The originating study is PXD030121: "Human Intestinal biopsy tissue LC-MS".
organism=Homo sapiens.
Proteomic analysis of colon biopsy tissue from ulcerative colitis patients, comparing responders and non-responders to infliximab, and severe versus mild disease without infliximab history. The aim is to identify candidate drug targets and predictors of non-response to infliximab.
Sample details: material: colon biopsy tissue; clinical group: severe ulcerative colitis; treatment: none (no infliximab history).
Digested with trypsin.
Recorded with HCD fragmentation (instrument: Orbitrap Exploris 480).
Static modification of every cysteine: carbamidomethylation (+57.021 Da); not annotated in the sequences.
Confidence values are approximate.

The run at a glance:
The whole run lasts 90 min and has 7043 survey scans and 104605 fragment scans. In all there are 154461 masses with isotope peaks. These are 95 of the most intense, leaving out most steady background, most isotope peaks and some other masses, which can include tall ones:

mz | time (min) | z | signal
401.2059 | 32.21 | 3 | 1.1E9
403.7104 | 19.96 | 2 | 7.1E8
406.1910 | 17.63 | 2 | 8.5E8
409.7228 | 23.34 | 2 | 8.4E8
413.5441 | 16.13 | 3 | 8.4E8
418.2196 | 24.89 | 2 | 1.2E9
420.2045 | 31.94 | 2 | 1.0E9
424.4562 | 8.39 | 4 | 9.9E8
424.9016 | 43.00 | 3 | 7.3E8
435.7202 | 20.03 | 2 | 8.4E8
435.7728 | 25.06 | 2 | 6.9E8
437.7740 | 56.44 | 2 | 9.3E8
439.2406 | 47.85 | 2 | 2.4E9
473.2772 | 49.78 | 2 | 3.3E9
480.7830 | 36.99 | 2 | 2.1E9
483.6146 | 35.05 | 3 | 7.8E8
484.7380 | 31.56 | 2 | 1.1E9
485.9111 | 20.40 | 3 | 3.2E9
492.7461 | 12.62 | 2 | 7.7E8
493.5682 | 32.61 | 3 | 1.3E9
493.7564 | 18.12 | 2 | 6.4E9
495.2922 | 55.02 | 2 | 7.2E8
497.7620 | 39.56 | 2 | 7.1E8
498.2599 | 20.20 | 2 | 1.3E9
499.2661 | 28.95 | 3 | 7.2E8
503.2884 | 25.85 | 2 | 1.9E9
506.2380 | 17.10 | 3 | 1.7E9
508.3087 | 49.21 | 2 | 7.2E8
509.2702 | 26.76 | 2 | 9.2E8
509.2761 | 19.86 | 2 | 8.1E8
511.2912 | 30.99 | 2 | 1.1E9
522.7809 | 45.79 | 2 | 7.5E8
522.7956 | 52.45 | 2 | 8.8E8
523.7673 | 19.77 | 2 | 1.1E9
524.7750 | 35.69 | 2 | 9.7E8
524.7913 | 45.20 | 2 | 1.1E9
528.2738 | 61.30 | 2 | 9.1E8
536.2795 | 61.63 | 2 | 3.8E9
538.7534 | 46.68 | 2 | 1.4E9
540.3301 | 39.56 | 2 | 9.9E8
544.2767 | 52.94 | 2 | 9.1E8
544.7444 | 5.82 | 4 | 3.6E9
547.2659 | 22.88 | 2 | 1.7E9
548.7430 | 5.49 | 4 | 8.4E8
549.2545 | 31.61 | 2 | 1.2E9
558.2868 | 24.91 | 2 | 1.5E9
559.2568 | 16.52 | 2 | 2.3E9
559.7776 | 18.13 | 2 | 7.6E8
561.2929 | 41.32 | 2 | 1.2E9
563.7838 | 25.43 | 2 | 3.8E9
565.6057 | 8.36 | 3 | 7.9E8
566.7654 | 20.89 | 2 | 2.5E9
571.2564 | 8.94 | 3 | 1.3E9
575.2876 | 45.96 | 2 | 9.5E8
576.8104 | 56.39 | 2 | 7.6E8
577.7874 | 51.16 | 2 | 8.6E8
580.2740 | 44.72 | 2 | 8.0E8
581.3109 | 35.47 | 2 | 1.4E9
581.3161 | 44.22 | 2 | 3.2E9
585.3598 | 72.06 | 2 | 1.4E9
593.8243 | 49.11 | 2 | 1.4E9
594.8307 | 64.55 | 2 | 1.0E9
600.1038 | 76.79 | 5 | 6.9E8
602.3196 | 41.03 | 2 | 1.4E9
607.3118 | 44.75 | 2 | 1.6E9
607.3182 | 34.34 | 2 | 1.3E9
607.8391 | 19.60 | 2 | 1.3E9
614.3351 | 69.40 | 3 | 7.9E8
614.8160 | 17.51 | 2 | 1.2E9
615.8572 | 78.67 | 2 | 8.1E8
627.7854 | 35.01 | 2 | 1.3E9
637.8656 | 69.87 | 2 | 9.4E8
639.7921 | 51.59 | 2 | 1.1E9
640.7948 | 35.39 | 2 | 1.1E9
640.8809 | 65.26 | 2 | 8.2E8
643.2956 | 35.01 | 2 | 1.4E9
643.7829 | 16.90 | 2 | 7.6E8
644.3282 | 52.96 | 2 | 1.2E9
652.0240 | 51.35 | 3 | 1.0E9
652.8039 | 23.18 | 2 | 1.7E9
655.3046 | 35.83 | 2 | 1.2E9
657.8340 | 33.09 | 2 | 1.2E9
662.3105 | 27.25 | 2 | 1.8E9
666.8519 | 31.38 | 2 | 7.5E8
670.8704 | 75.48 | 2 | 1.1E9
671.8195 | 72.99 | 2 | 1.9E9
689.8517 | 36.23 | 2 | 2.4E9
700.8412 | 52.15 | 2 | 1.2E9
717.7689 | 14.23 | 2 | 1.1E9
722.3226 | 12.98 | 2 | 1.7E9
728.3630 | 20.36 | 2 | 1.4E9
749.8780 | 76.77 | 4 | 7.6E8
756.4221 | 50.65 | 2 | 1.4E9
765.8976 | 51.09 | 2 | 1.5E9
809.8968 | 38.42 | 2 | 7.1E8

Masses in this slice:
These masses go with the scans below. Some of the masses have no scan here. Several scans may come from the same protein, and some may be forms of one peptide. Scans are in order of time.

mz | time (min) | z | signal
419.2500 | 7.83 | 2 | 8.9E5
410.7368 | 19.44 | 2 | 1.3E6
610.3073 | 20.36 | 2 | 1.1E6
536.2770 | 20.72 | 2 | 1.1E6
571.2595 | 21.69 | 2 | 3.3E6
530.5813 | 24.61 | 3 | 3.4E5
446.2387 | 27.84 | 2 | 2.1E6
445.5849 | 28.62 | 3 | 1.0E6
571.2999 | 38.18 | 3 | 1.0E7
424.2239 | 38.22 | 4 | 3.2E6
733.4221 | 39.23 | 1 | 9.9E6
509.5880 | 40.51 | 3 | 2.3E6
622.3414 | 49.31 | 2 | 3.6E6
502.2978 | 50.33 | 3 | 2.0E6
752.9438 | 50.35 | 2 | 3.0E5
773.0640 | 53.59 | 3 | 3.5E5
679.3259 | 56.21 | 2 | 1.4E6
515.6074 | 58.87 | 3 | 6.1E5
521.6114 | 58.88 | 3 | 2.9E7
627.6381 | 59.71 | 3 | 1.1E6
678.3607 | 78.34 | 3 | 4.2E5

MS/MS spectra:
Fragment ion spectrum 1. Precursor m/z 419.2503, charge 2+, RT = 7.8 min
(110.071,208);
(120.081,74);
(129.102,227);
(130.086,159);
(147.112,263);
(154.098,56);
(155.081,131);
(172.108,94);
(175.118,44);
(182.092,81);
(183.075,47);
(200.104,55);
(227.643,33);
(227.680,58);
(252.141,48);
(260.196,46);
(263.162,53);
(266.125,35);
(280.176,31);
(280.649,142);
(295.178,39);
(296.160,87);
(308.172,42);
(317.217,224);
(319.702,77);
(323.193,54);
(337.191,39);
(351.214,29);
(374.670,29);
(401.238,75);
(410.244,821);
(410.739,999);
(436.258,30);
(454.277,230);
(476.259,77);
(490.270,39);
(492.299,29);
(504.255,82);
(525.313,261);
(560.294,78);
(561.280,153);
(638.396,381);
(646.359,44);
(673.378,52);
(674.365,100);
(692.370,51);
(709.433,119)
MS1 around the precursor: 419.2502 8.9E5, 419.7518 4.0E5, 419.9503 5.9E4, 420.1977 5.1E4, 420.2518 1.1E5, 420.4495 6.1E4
Peak identities:
147.112	y1 +K
260.196	y2 +L
317.217	y3 +G
454.277	y4 +H
227.643	y4 2+
525.313	y5 +A
263.162	y5 2+
638.396	y6 +L
319.702	y6 2+
709.433	y7 +A
200.104	b2 +QA
129.102	y1-H2O
130.086	y1-NH3
182.092	b2-H2O
183.075	b2-NH3
295.178	b3-H2O
296.160	b3-NH3
504.255	b5-NH3
252.141	b5-H2O 2+
560.294	b6-H2O
561.280	b6-NH3
280.649	b6-H2O 2+
673.378	b7-H2O
674.365	b7-NH3
337.191	b7-H2O 2+
172.108	a2
410.244	parent-H2O 2+
410.739	parent-NH3 2+
266.125	int. AHG
308.172	int. HGL
110.071	imm. H
What it could be:
- QALAHGLK	0.99

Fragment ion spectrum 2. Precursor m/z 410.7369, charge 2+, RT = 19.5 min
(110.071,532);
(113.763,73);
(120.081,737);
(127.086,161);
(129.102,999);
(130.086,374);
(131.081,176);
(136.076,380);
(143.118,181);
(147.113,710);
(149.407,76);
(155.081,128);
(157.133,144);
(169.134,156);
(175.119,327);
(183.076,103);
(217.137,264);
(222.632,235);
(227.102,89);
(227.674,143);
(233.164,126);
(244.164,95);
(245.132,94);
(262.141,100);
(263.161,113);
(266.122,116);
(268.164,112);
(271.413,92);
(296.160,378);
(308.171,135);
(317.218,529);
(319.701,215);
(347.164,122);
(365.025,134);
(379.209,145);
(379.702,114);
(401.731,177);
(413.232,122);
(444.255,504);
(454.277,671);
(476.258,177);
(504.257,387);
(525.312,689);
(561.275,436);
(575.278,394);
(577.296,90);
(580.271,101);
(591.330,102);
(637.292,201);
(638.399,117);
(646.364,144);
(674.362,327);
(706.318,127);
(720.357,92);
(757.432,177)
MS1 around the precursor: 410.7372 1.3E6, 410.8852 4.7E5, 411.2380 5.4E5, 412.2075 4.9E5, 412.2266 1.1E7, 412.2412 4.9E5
Against scan 1, this peptide measures about 17.03 Da lighter. The peaks in common include that scan's y1, y3, y4, y5, y5 2+, y6 and y6 2+. Moved by the same mass: scan 1's b2 to 183.076.
Peak identities:
147.113	y1 +K
317.218	y3 +GL
454.277	y4 +H
525.312	y5 +A
263.161	y5 2+
638.399	y6 +L
319.701	y6 2+
183.076	b2 +(pyro)-QA
296.160	b3 +L
504.257	b5 +AH
561.275	b6 +G
674.362	b7 +L
129.102	y1-H2O
130.086	y1-NH3
155.081	a2
268.164	a3
476.258	a5
646.364	a7
401.731	parent-H2O 2+
266.122	int. AHG
308.171	int. HGL
379.209	int. LAHG
110.071	imm. H
What it could be:
- (pyro)-QALAHGLK	0.99

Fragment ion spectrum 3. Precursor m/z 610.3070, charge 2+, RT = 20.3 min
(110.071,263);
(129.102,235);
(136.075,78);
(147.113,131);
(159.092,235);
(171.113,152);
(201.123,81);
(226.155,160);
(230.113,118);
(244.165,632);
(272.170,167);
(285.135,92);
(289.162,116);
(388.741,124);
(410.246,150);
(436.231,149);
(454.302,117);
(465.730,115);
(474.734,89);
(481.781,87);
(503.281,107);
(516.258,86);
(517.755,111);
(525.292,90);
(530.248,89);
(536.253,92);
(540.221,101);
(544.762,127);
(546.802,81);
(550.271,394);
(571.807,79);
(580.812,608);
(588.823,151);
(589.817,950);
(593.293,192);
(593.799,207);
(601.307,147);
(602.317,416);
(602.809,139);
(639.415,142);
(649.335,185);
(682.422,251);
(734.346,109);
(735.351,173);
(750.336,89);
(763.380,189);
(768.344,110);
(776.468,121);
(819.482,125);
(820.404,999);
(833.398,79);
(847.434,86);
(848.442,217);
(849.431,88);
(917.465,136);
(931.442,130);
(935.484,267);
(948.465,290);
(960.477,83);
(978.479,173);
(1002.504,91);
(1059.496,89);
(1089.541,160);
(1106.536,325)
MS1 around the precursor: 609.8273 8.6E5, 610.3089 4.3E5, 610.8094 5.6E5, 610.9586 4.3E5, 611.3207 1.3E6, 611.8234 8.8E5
Peak identities:
289.162	y3 +GGR
436.231	y4 +F
550.271	y5 +N
649.335	y6 +V
763.380	y7 +N
820.404	y8 +G
948.465	y9 +Q
474.734	y9 2+
1106.536	y11 +GT
171.113	b2 +IG
931.442	y9-NH3
516.258	y10-H2O 2+
544.762	y11-H2O 2+
244.165	a3
601.307	parent-H2O 2+
What it could be:
- IGTQGNVNFGGR	0.90

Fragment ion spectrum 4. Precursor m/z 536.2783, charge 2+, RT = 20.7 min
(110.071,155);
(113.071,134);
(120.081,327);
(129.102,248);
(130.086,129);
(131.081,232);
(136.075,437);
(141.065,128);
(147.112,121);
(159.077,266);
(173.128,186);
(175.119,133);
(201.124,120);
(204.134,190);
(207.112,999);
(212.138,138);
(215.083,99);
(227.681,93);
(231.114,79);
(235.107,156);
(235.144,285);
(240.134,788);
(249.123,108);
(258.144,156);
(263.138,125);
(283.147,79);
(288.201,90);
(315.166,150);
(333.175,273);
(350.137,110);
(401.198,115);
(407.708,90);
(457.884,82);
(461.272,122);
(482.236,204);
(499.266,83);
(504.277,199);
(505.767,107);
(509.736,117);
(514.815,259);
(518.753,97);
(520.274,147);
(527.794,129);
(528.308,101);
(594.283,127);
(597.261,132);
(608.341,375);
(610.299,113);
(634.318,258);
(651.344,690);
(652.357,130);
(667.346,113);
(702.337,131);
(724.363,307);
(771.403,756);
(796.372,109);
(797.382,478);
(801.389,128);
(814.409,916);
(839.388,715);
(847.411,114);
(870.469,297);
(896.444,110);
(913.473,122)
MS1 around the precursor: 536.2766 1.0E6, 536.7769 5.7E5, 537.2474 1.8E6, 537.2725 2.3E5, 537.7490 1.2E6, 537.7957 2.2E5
Peak identities:
147.112	y1 +K
204.134	y2 +G
333.175	y3 +E
504.277	y4 +K(carb)
651.344	y5 +F
814.409	y6 +Y
407.708	y6 2+
913.473	y7 +V
159.077	b2 +GT
258.144	b3 +V
129.102	y1-H2O
130.086	y1-NH3
315.166	y3-H2O
634.318	y5-NH3
797.382	y6-NH3
896.444	y7-NH3
141.065	b2-H2O
240.134	b3-H2O
131.081	a2
173.128	int. TV-CO
201.124	int. TV
235.144	int. VY-CO
263.138	int. VY
482.236	int. YFK(carb)
120.081	imm. F
136.075	imm. Y
What it could be:
- GTVYFK(carb)EGK	0.90

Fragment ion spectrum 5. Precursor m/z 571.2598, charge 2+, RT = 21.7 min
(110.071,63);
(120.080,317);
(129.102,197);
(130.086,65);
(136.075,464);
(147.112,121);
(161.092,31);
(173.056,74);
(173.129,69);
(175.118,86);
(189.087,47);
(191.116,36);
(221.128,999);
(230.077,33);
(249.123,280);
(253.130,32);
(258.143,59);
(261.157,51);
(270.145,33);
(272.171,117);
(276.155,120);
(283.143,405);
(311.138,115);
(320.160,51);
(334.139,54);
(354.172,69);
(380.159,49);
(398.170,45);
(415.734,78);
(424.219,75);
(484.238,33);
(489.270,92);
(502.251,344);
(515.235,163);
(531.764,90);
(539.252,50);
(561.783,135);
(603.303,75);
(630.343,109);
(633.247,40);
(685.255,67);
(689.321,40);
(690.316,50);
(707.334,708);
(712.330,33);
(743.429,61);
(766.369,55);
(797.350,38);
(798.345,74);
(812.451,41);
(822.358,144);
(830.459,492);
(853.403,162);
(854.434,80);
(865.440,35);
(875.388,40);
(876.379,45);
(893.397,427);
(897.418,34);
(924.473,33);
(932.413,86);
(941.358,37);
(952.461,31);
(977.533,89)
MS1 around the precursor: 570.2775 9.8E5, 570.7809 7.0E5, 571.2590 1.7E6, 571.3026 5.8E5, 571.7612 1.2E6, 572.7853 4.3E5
Peak identities:
147.112	y1 +K
261.157	y2 +N
424.219	y3 +Y
539.252	y4 +D
707.334	y6 +PA
354.172	y6 2+
822.358	y7 +D
893.397	y8 +A
249.123	b2 +TF
320.160	b3 +A
129.102	y1-H2O
130.086	y1-NH3
689.321	y6-H2O
690.316	y6-NH3
875.388	y8-H2O
876.379	y8-NH3
221.128	a2
334.139	int. FAD
120.080	imm. F
136.075	imm. Y
What it could be:
- TFADPADYNK	0.99

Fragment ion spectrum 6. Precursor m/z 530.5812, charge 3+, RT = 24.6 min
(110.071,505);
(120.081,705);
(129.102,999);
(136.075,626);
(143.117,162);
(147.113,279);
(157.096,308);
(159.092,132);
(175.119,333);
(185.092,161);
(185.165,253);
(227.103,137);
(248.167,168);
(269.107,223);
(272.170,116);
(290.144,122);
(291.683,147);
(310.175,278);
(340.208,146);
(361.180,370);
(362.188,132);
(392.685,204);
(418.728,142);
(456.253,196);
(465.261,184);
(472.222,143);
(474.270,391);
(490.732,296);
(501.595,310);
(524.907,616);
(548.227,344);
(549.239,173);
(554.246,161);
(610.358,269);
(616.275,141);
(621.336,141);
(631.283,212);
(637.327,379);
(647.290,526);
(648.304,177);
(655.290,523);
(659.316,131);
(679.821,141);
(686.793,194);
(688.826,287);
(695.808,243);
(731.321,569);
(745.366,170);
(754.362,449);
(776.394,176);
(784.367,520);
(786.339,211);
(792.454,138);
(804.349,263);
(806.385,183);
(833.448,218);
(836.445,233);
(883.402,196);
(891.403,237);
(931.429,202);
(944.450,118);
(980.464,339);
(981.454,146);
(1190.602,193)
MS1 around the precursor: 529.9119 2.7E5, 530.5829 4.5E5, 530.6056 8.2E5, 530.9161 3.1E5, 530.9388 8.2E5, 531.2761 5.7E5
Peak identities:
175.119	y1 +R
290.144	y2 +D
548.227	y4 +EE
647.290	y5 +V
784.367	y6 +H
392.685	y6 2+
931.429	y7 +F
631.283	y10 2+ +SGW
695.808	y11 2+ +E
731.321	y12 2+ +A
659.316	b6
806.385	b7 +F
472.222	b8 2+ +H
686.793	y11-H2O 2+
524.907	parent-NH3 3+
110.071	imm. H
120.081	imm. F
159.092	imm. W
What it could be:
- KAESGWFHVEEDR	0.99

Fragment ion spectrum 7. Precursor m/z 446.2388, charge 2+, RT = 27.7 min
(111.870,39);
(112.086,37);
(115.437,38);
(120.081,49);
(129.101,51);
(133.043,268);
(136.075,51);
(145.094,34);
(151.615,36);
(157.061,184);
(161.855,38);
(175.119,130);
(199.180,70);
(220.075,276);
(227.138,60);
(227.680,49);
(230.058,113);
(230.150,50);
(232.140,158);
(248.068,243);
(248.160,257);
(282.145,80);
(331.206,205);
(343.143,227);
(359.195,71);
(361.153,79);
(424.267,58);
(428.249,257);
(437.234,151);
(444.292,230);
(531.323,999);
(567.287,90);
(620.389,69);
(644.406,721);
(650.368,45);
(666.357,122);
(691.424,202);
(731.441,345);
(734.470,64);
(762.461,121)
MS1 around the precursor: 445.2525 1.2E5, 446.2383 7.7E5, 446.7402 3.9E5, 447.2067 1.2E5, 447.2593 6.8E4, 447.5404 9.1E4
Peak identities:
175.119	y1 +R
232.140	y2 +G
331.206	y3 +V
444.292	y4 +L
531.323	y5 +S
644.406	y6 +L
731.441	y7 +S
248.068	b2 +CS
361.153	b3 +L
230.058	b2-H2O
343.143	b3-H2O
133.043	a1
220.075	a2
437.234	parent-H2O 2+
112.086	imm. R-NH3
What it could be:
- CSLSLVGR	0.99

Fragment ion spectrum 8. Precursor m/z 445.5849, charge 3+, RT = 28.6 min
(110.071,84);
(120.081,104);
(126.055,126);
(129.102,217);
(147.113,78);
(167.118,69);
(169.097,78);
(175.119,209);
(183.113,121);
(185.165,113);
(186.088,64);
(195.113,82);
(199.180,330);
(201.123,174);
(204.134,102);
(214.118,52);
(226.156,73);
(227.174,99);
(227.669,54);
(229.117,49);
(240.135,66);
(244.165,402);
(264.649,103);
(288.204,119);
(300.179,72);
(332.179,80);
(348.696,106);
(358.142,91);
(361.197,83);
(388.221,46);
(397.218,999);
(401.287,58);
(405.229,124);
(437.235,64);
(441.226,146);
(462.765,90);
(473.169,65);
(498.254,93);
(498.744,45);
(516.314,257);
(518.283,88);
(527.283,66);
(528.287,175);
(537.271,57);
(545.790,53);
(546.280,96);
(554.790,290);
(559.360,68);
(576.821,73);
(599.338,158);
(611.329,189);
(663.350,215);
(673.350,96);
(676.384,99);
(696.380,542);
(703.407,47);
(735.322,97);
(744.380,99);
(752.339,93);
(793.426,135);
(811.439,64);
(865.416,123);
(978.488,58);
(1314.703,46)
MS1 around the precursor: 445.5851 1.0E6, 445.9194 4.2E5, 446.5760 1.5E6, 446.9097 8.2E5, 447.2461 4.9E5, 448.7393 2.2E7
Peak identities:
147.113	y1 +K
244.165	y2 +P
673.350	y6
744.380	y7 +A
441.226	y8 2+ +H
498.254	y9 2+ +N
554.790	y10 2+ +L
611.329	y11 2+ +L
227.174	b2 +LL
978.488	b9
129.102	y1-H2O
226.156	y2-H2O
545.790	y10-H2O 2+
546.280	y10-NH3 2+
199.180	a2
110.071	imm. H
What it could be:
- LLLNHASDNIPK	0.99

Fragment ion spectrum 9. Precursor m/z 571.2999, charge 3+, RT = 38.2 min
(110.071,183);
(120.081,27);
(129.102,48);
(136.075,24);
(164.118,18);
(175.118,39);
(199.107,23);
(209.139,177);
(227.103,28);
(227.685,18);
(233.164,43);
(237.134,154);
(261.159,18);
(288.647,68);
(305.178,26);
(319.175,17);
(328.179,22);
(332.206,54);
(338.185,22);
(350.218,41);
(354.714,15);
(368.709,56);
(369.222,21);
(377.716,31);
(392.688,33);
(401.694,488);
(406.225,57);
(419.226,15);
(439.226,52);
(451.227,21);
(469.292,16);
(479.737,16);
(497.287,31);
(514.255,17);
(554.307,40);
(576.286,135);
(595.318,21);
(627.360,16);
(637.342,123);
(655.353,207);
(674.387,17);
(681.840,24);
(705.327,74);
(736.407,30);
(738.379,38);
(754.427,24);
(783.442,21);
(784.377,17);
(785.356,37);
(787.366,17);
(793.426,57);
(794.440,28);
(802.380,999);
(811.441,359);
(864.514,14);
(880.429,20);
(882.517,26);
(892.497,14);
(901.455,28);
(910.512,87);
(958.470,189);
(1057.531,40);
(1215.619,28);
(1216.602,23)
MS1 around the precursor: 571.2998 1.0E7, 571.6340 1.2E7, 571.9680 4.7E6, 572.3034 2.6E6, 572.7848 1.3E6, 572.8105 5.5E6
Peak identities:
175.118	y1 +R
338.185	y2 +Y
439.226	y3 +T
576.286	y4 +H
288.647	y4 2+
705.327	y5 +E
802.380	y6 +P
401.694	y6 2+
901.455	y7 +V
451.227	y7 2+
958.470	y8 +G
479.737	y8 2+
1057.531	y9 +V
1215.619	y11 +GT
681.840	y12 2+ +F
738.379	y13 2+ +L
237.134	b2 +HV
350.218	b3 +L
497.287	b4 +F
554.307	b5 +G
655.353	b6 +T
328.179	b6 2+
754.427	b7 +V
377.716	b7 2+
811.441	b8 +G
406.225	b8 2+
910.512	b9 +V
637.342	b12 2+ +PEH
784.377	y6-H2O
785.356	y6-NH3
392.688	y6-H2O 2+
332.206	b3-H2O
319.175	b6-H2O 2+
736.407	b7-H2O
368.709	b7-H2O 2+
793.426	b8-H2O
892.497	b9-H2O
209.139	a2
469.292	a4
627.360	a6
882.517	a9
199.107	int. PE-CO
227.103	int. PE
233.164	int. LF-CO
261.159	int. LF
419.226	int. LFGT
110.071	imm. H
120.081	imm. F
136.075	imm. Y
What it could be:
- HVLFGTVGVPEHTYR	0.99

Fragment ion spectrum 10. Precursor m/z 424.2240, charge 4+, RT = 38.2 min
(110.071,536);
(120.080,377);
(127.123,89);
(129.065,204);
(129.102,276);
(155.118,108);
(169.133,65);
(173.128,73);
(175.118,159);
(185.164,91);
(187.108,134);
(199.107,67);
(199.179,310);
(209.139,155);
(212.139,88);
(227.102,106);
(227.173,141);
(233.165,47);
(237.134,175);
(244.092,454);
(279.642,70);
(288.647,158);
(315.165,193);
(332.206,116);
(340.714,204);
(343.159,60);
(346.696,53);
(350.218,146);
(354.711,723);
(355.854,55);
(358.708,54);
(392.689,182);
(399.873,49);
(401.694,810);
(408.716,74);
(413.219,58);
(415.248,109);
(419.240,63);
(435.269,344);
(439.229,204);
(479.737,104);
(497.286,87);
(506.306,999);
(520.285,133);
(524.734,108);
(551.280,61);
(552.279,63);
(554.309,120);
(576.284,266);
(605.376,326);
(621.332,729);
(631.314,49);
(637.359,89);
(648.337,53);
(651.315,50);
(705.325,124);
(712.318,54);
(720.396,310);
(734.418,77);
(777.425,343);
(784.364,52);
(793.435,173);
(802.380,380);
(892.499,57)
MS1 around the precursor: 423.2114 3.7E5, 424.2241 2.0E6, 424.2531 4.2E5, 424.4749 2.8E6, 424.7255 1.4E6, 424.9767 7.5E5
Compared with scan 9, the neutral mass is about 18.01 Da lighter. Shared peaks include scan 9's y1, y3, y4, y4 2+, y5, y6, y6 2+ and y8 2+. Moved by the same mass: scan 9's b8 to 793.435, b9 to 892.499.
Peak identities:
175.118	y1 +R
439.229	y3 +TY
576.284	y4 +H
288.647	y4 2+
705.325	y5 +E
802.380	y6 +P
401.694	y6 2+
479.737	y8 2+ +GV
399.873	y11 3+ +GT(-h2o)V
237.134	b2 +HV
350.218	b3 +L
497.286	b4 +F
554.309	b5 +G
793.435	b8 +T(-h2o)VG
892.499	b9 +V
279.642	y4-H2O 2+
784.364	y6-H2O
392.689	y6-H2O 2+
332.206	b3-H2O
209.139	a2
110.071	imm. H
120.080	imm. F
What it could be:
- HVLFGT(-h2o)VGVPEHTYR	0.85

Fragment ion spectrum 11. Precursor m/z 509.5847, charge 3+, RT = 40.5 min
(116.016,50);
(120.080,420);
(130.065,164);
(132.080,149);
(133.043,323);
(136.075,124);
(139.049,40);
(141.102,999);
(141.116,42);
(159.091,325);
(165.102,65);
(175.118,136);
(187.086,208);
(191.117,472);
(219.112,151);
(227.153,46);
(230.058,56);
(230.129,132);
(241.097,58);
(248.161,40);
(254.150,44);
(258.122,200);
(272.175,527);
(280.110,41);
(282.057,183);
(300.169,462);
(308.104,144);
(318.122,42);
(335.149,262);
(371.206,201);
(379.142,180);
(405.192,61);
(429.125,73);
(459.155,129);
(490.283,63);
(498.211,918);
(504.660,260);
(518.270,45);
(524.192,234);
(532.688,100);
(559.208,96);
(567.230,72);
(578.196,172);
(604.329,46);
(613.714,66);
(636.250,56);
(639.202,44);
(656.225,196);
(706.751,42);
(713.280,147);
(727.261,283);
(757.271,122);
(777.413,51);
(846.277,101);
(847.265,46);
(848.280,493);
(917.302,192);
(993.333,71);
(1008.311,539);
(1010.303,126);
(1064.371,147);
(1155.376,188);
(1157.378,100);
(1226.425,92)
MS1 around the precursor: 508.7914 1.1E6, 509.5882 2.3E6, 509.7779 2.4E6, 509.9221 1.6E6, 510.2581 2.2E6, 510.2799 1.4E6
Peak identities:
248.161	y2 +TK
490.283	y4 +IE
604.329	y5 +N
559.208	b5
280.110	b5 2+
713.280	b7 +PG
133.043	a1
120.080	imm. F
What it could be:
- CGHGFPGPLNIETK	0.45

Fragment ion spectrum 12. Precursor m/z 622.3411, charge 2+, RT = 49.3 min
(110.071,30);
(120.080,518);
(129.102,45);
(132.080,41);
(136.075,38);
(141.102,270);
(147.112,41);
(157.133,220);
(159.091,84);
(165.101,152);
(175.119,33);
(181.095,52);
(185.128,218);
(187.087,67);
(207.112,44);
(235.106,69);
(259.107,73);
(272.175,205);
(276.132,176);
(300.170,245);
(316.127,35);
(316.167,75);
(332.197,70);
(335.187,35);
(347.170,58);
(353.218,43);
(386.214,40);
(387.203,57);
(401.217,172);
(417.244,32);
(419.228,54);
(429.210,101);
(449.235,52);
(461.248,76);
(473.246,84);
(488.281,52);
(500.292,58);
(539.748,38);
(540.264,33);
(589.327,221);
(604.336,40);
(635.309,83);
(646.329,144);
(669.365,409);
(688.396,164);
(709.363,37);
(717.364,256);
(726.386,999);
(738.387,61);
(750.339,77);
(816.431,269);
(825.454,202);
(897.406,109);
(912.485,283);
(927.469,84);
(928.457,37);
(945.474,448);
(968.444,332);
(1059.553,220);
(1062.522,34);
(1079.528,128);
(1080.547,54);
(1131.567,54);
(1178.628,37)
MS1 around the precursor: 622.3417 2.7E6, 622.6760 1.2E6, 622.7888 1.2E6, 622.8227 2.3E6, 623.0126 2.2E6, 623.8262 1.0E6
Peak identities:
175.119	y1 +R
386.214	y3 +PN
473.246	y4 +S
669.365	y6 +PV
335.187	y6 2+
726.386	y7 +G
825.454	y8 +V
912.485	y9 +S
1059.553	y10 +F
185.128	b2 +AI
332.197	b3 +F
419.228	b4 +S
709.363	y7-NH3
401.217	b4-H2O
157.133	a2
207.112	int. FS-CO
235.106	int. FS
353.218	int. VGPV
120.080	imm. F
What it could be:
- AIFSVGPVSPNR	0.99
Likely interfering peptide: FQAFDWGSSAK/2 at m/z 622.29, with y1 147.112, b2 276.132, b3 347.170, y5 449.235, y6 635.309, y7 750.339, y8 897.406, y9 968.444

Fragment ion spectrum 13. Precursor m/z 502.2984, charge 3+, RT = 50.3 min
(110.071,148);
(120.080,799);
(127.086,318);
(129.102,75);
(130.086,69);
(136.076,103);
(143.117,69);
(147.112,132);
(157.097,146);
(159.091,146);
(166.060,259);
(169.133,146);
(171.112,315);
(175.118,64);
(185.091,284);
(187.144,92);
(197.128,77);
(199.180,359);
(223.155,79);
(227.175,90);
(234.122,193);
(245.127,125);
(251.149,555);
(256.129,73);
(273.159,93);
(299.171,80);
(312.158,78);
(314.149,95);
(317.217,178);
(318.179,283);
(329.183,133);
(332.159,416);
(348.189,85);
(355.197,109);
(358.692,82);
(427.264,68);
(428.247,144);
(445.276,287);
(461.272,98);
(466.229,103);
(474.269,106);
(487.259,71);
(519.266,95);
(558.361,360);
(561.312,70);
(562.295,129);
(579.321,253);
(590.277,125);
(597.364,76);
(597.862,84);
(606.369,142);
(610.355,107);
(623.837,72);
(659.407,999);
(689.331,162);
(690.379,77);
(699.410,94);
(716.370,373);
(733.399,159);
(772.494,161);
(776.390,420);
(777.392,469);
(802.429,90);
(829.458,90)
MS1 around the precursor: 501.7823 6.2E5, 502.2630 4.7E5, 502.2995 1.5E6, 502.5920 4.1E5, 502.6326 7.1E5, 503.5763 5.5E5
Peak identities:
147.112	y1 +K
317.217	y3 +GL
445.276	y4 +Q
558.361	y5 +I
659.407	y6 +T
772.494	y7 +L
251.149	b2 +IH
562.295	b5 +PVD
733.399	b6 +K(carb)
474.269	b8 2+ +LT
129.102	y1-H2O
130.086	y1-NH3
427.264	y4-H2O
428.247	y4-NH3
716.370	b6-NH3
358.692	b6-NH3 2+
829.458	b7-NH3
223.155	a2
299.171	int. IQG
110.071	imm. H
What it could be:
- IHPVDK(carb)LTIQGLK	0.90

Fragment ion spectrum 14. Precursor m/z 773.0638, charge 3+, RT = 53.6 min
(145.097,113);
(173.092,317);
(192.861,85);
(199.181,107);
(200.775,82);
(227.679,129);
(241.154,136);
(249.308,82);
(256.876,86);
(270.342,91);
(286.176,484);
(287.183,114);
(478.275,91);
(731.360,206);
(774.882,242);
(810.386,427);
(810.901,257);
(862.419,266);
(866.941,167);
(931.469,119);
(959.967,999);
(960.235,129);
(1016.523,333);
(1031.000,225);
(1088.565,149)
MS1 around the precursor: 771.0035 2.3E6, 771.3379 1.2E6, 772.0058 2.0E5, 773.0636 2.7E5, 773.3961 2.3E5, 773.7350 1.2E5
Peak identities:
862.419	y7
731.360	y12 2+
774.882	y13 2+ +S
810.386	y14 2+ +A
866.941	y15 2+ +I
931.469	y16 2+ +E
959.967	y17 2+ +G
1016.523	y18 2+ +I
173.092	b2 +TA
286.176	b3 +L
145.097	a2
What it could be:
- TALIGEIASPNYPKPYPENSR	0.90

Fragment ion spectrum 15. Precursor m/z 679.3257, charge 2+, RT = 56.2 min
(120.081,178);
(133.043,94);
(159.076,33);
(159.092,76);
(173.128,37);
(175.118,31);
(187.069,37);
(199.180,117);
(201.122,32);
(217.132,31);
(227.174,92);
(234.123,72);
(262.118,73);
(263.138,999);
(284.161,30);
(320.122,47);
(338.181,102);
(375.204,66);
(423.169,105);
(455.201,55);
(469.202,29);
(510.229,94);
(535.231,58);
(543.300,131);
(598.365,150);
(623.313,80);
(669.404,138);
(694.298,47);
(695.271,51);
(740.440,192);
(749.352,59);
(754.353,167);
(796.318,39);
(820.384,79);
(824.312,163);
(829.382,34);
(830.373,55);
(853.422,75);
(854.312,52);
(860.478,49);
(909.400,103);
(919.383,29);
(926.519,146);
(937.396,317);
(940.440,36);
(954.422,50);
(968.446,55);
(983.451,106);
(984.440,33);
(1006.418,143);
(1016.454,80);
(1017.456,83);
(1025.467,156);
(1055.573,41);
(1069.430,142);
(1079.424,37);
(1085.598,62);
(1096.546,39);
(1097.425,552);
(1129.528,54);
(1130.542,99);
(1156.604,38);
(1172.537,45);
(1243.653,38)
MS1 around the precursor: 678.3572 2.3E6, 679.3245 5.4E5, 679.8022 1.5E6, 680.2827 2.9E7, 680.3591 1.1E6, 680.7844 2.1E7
Peak identities:
175.118	y1 +R
749.352	y5
820.384	y6 +A
983.451	y7 +Y
1096.546	y8 +L
262.118	b2 +NF
375.204	b3 +L
937.396	b7-H2O
234.123	a2
120.081	imm. F
133.043	imm. C(cam)
159.092	imm. W
What it could be:
- NFLYAWCGK(carb)R	0.65

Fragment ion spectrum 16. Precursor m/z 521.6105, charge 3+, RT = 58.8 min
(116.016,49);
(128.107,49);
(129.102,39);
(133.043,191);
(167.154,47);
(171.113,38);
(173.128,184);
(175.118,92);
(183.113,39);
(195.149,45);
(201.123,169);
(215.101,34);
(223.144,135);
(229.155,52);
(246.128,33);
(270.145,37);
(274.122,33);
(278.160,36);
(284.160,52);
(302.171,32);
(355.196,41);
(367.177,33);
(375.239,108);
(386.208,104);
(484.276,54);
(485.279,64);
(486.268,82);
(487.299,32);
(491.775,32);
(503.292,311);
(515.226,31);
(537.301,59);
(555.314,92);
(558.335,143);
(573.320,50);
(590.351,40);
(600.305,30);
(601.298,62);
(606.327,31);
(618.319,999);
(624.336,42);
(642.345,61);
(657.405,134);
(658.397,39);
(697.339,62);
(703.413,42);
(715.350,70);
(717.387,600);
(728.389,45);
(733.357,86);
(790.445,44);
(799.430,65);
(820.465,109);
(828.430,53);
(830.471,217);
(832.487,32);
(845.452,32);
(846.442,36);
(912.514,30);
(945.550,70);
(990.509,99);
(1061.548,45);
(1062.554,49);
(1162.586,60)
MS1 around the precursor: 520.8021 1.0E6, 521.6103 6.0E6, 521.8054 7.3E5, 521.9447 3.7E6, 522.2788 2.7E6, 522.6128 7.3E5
Peak identities:
175.118	y1 +R
375.239	y3 +SL
503.292	y4 +Q
618.319	y5 +D
717.387	y6 +V
830.471	y7 +L
990.509	y8 +C
1061.548	y9 +A
1162.586	y10 +T
201.123	b2 +VT
573.320	b6
733.357	b7 +C
846.442	b8 +L
485.279	y4-H2O
486.268	y4-NH3
600.305	y5-H2O
601.298	y5-NH3
183.113	b2-H2O
270.145	b3-H2O
484.276	b5-H2O
555.314	b6-H2O
715.350	b7-H2O
828.430	b8-H2O
173.128	a2
215.101	int. VD
246.128	int. CL-CO
274.122	int. CL
284.160	int. TSL-H2O
302.171	int. TSL
133.043	imm. C(cam)
1062.554	y9 isotope
What it could be:
- VTSLTACLVDQSLR	0.99

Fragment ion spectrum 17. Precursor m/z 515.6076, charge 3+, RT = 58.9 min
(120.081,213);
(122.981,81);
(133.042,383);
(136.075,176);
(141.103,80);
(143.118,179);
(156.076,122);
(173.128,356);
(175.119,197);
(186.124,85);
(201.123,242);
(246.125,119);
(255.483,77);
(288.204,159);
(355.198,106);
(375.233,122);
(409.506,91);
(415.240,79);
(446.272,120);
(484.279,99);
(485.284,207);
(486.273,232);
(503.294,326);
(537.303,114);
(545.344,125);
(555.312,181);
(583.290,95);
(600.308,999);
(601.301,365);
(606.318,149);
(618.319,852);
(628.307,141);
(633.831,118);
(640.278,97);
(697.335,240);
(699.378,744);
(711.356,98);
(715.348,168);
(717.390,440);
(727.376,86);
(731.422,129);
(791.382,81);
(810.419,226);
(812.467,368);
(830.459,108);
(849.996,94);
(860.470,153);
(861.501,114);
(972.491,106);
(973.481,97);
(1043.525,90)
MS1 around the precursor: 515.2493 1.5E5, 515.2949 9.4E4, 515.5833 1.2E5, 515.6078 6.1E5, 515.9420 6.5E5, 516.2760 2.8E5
Peak identities:
175.119	y1 +R
288.204	y2 +L
375.233	y3 +S
503.294	y4 +Q
618.319	y5 +D
717.390	y6 +V
830.459	y7 +L
201.123	b2 +VT
484.279	b5 +SLT(-h2o)
555.312	b6 +A
715.348	b7 +C
485.284	y4-H2O
486.273	y4-NH3
600.308	y5-H2O
601.301	y5-NH3
699.378	y6-H2O
812.467	y7-H2O
972.491	y8-H2O
973.481	y8-NH3
1043.525	y9-H2O
537.303	b6-H2O
697.335	b7-H2O
810.419	b8-H2O
173.128	a2
355.198	int. SLT(-h2o)A
133.042	imm. C(cam)
What it could be:
- VTSLT(-h2o)ACLVDQSLR	0.30
- VTSLTACLVD(-h2o)QSLR	0.30
- VTS(-h2o)LTACLVDQSLR	0.20
Positional isomers that this scan does not fully resolve.

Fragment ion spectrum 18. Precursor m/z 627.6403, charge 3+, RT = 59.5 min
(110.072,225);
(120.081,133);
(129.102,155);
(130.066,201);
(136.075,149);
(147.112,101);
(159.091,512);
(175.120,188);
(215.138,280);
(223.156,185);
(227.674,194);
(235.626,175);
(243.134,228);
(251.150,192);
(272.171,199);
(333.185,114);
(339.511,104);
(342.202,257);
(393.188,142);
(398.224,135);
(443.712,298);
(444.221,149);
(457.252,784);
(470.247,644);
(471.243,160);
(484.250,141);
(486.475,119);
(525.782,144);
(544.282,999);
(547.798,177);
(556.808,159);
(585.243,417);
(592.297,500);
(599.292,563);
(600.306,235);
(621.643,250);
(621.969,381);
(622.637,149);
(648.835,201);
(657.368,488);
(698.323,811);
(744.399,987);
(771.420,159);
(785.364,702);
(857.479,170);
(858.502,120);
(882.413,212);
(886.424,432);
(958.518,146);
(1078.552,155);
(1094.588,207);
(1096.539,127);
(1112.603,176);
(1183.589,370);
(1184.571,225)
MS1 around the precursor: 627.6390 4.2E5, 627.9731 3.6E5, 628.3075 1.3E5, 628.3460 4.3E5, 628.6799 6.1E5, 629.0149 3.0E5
Peak identities:
175.120	y1 +R
333.185	y3 +TG
470.247	y4 +H
235.626	y4 2+
599.292	y5 +E
785.364	y6 +W
393.188	y6 2+
886.424	y7 +T
443.712	y7 2+
1183.589	y10 +PSI
592.297	y10 2+
648.835	y11 2+ +I
585.243	b5
698.323	b6 +I
882.413	b8 +PS
1096.539	b10 +IT
621.643	parent-H2O 3+
621.969	parent-NH3 3+
215.138	int. IT
223.156	int. HI-CO
251.150	int. HI
110.072	imm. H
120.081	imm. F
159.091	imm. W
What it could be:
- N(deam)GQFHIPSITWEHTGR	0.98

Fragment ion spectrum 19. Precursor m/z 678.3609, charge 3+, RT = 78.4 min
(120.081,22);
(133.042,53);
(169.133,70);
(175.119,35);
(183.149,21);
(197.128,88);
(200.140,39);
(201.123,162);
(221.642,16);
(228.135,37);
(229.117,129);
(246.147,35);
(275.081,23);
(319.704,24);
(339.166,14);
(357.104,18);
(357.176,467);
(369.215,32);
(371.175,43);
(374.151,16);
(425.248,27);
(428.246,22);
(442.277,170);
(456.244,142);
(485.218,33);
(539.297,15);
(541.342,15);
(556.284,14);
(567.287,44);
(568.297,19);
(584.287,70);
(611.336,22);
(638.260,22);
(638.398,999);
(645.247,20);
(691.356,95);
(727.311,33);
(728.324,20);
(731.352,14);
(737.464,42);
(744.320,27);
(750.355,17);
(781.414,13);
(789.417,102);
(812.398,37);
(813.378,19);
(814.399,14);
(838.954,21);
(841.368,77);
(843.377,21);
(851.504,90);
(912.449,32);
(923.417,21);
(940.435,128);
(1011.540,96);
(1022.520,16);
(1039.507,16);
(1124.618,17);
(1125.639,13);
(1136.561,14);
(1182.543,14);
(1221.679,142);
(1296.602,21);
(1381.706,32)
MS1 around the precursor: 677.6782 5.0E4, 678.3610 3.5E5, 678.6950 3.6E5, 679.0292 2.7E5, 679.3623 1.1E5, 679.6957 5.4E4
Peak identities:
175.119	y1 +R
442.277	y4 +PVA
221.642	y4 2+
541.342	y5 +V
638.398	y6 +P
319.704	y6 2+
737.464	y7 +V
851.504	y8 +N
1011.540	y9 +C
1124.618	y10 +L
1221.679	y11 +P
611.336	y11 2+
1381.706	y12 +C
691.356	y12 2+
789.417	y14 2+ +PV
838.954	y15 2+ +V
229.117	b2 +DI
357.176	b3 +Q
456.244	b4 +V
812.398	b7 +PVC
1022.520	b9 +PL
1296.602	b11 +CN
425.248	y4-NH3
339.166	b3-H2O
201.123	a2
428.246	a4
169.133	int. VP-CO
197.128	int. VP
200.140	int. QV-CO
228.135	int. QV
275.081	int. CN
371.175	int. CPL
374.151	int. CNV
485.218	int. PLCN
584.287	int. PLCNV
133.042	imm. C(cam)
What it could be:
- DIQVPVCPLCNVPVPVAR	0.99

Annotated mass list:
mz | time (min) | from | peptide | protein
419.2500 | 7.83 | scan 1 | QALAHGLK | ACO2
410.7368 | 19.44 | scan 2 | (pyro)-QALAHGLK | ACO2
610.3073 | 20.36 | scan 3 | IGTQGNVNFGGR | SYK
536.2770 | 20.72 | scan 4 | GTVYFK(carb)EGK | FKBP4
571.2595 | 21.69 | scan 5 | TFADPADYNK | ACO2
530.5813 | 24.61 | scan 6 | KAESGWFHVEEDR | HTATSF1
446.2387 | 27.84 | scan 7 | CSLSLVGR | FHL2
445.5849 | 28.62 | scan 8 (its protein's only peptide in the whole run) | LLLNHASDNIPK | GINS2 (rests on one peptide)
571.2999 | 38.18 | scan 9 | HVLFGTVGVPEHTYR | THY1
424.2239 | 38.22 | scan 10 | HVLFGT(-h2o)VGVPEHTYR | THY1
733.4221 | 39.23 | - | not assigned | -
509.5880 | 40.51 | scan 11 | CGHGFPGPLNIETK (only a guess) | C1S, if the peptide is right
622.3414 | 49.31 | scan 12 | AIFSVGPVSPNR | LILRB2
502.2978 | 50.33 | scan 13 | IHPVDK(carb)LTIQGLK | ACO2
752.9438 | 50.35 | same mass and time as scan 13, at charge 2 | IHPVDK(carb)LTIQGLK | ACO2
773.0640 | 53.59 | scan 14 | TALIGEIASPNYPKPYPENSR | C1S
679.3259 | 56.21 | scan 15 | NFLYAWCGK(carb)R (uncertain) | DHX9, if the peptide is right
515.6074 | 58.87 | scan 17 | VTSLT(-h2o)ACLVDQSLR (site uncertain) | THY1
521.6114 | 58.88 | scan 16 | VTSLTACLVDQSLR | THY1
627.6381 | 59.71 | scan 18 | N(deam)GQFHIPSITWEHTGR | LILRB2
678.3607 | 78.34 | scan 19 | DIQVPVCPLCNVPVPVAR | ZFAND2B

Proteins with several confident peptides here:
- Scans 1, 2, 5 and 13: 3 peptides of Aconitate hydratase, mitochondrial (ACO2, Q99798). These scans cover residues 402-409 and 708-730 of its 780 residues.
- Scans 9, 10, 16 and 17: 2 peptides of Thy-1 membrane glycoprotein (THY1, P04216). These scans cover residues 22-35 and 61-75 of its 161 residues.
- Scans 12 and 18: 2 peptides of Leukocyte immunoglobulin-like receptor subfamily B member 2 (LILRB2, Q8N423). These scans cover residues 80-95 and 179-190 of its 597 residues.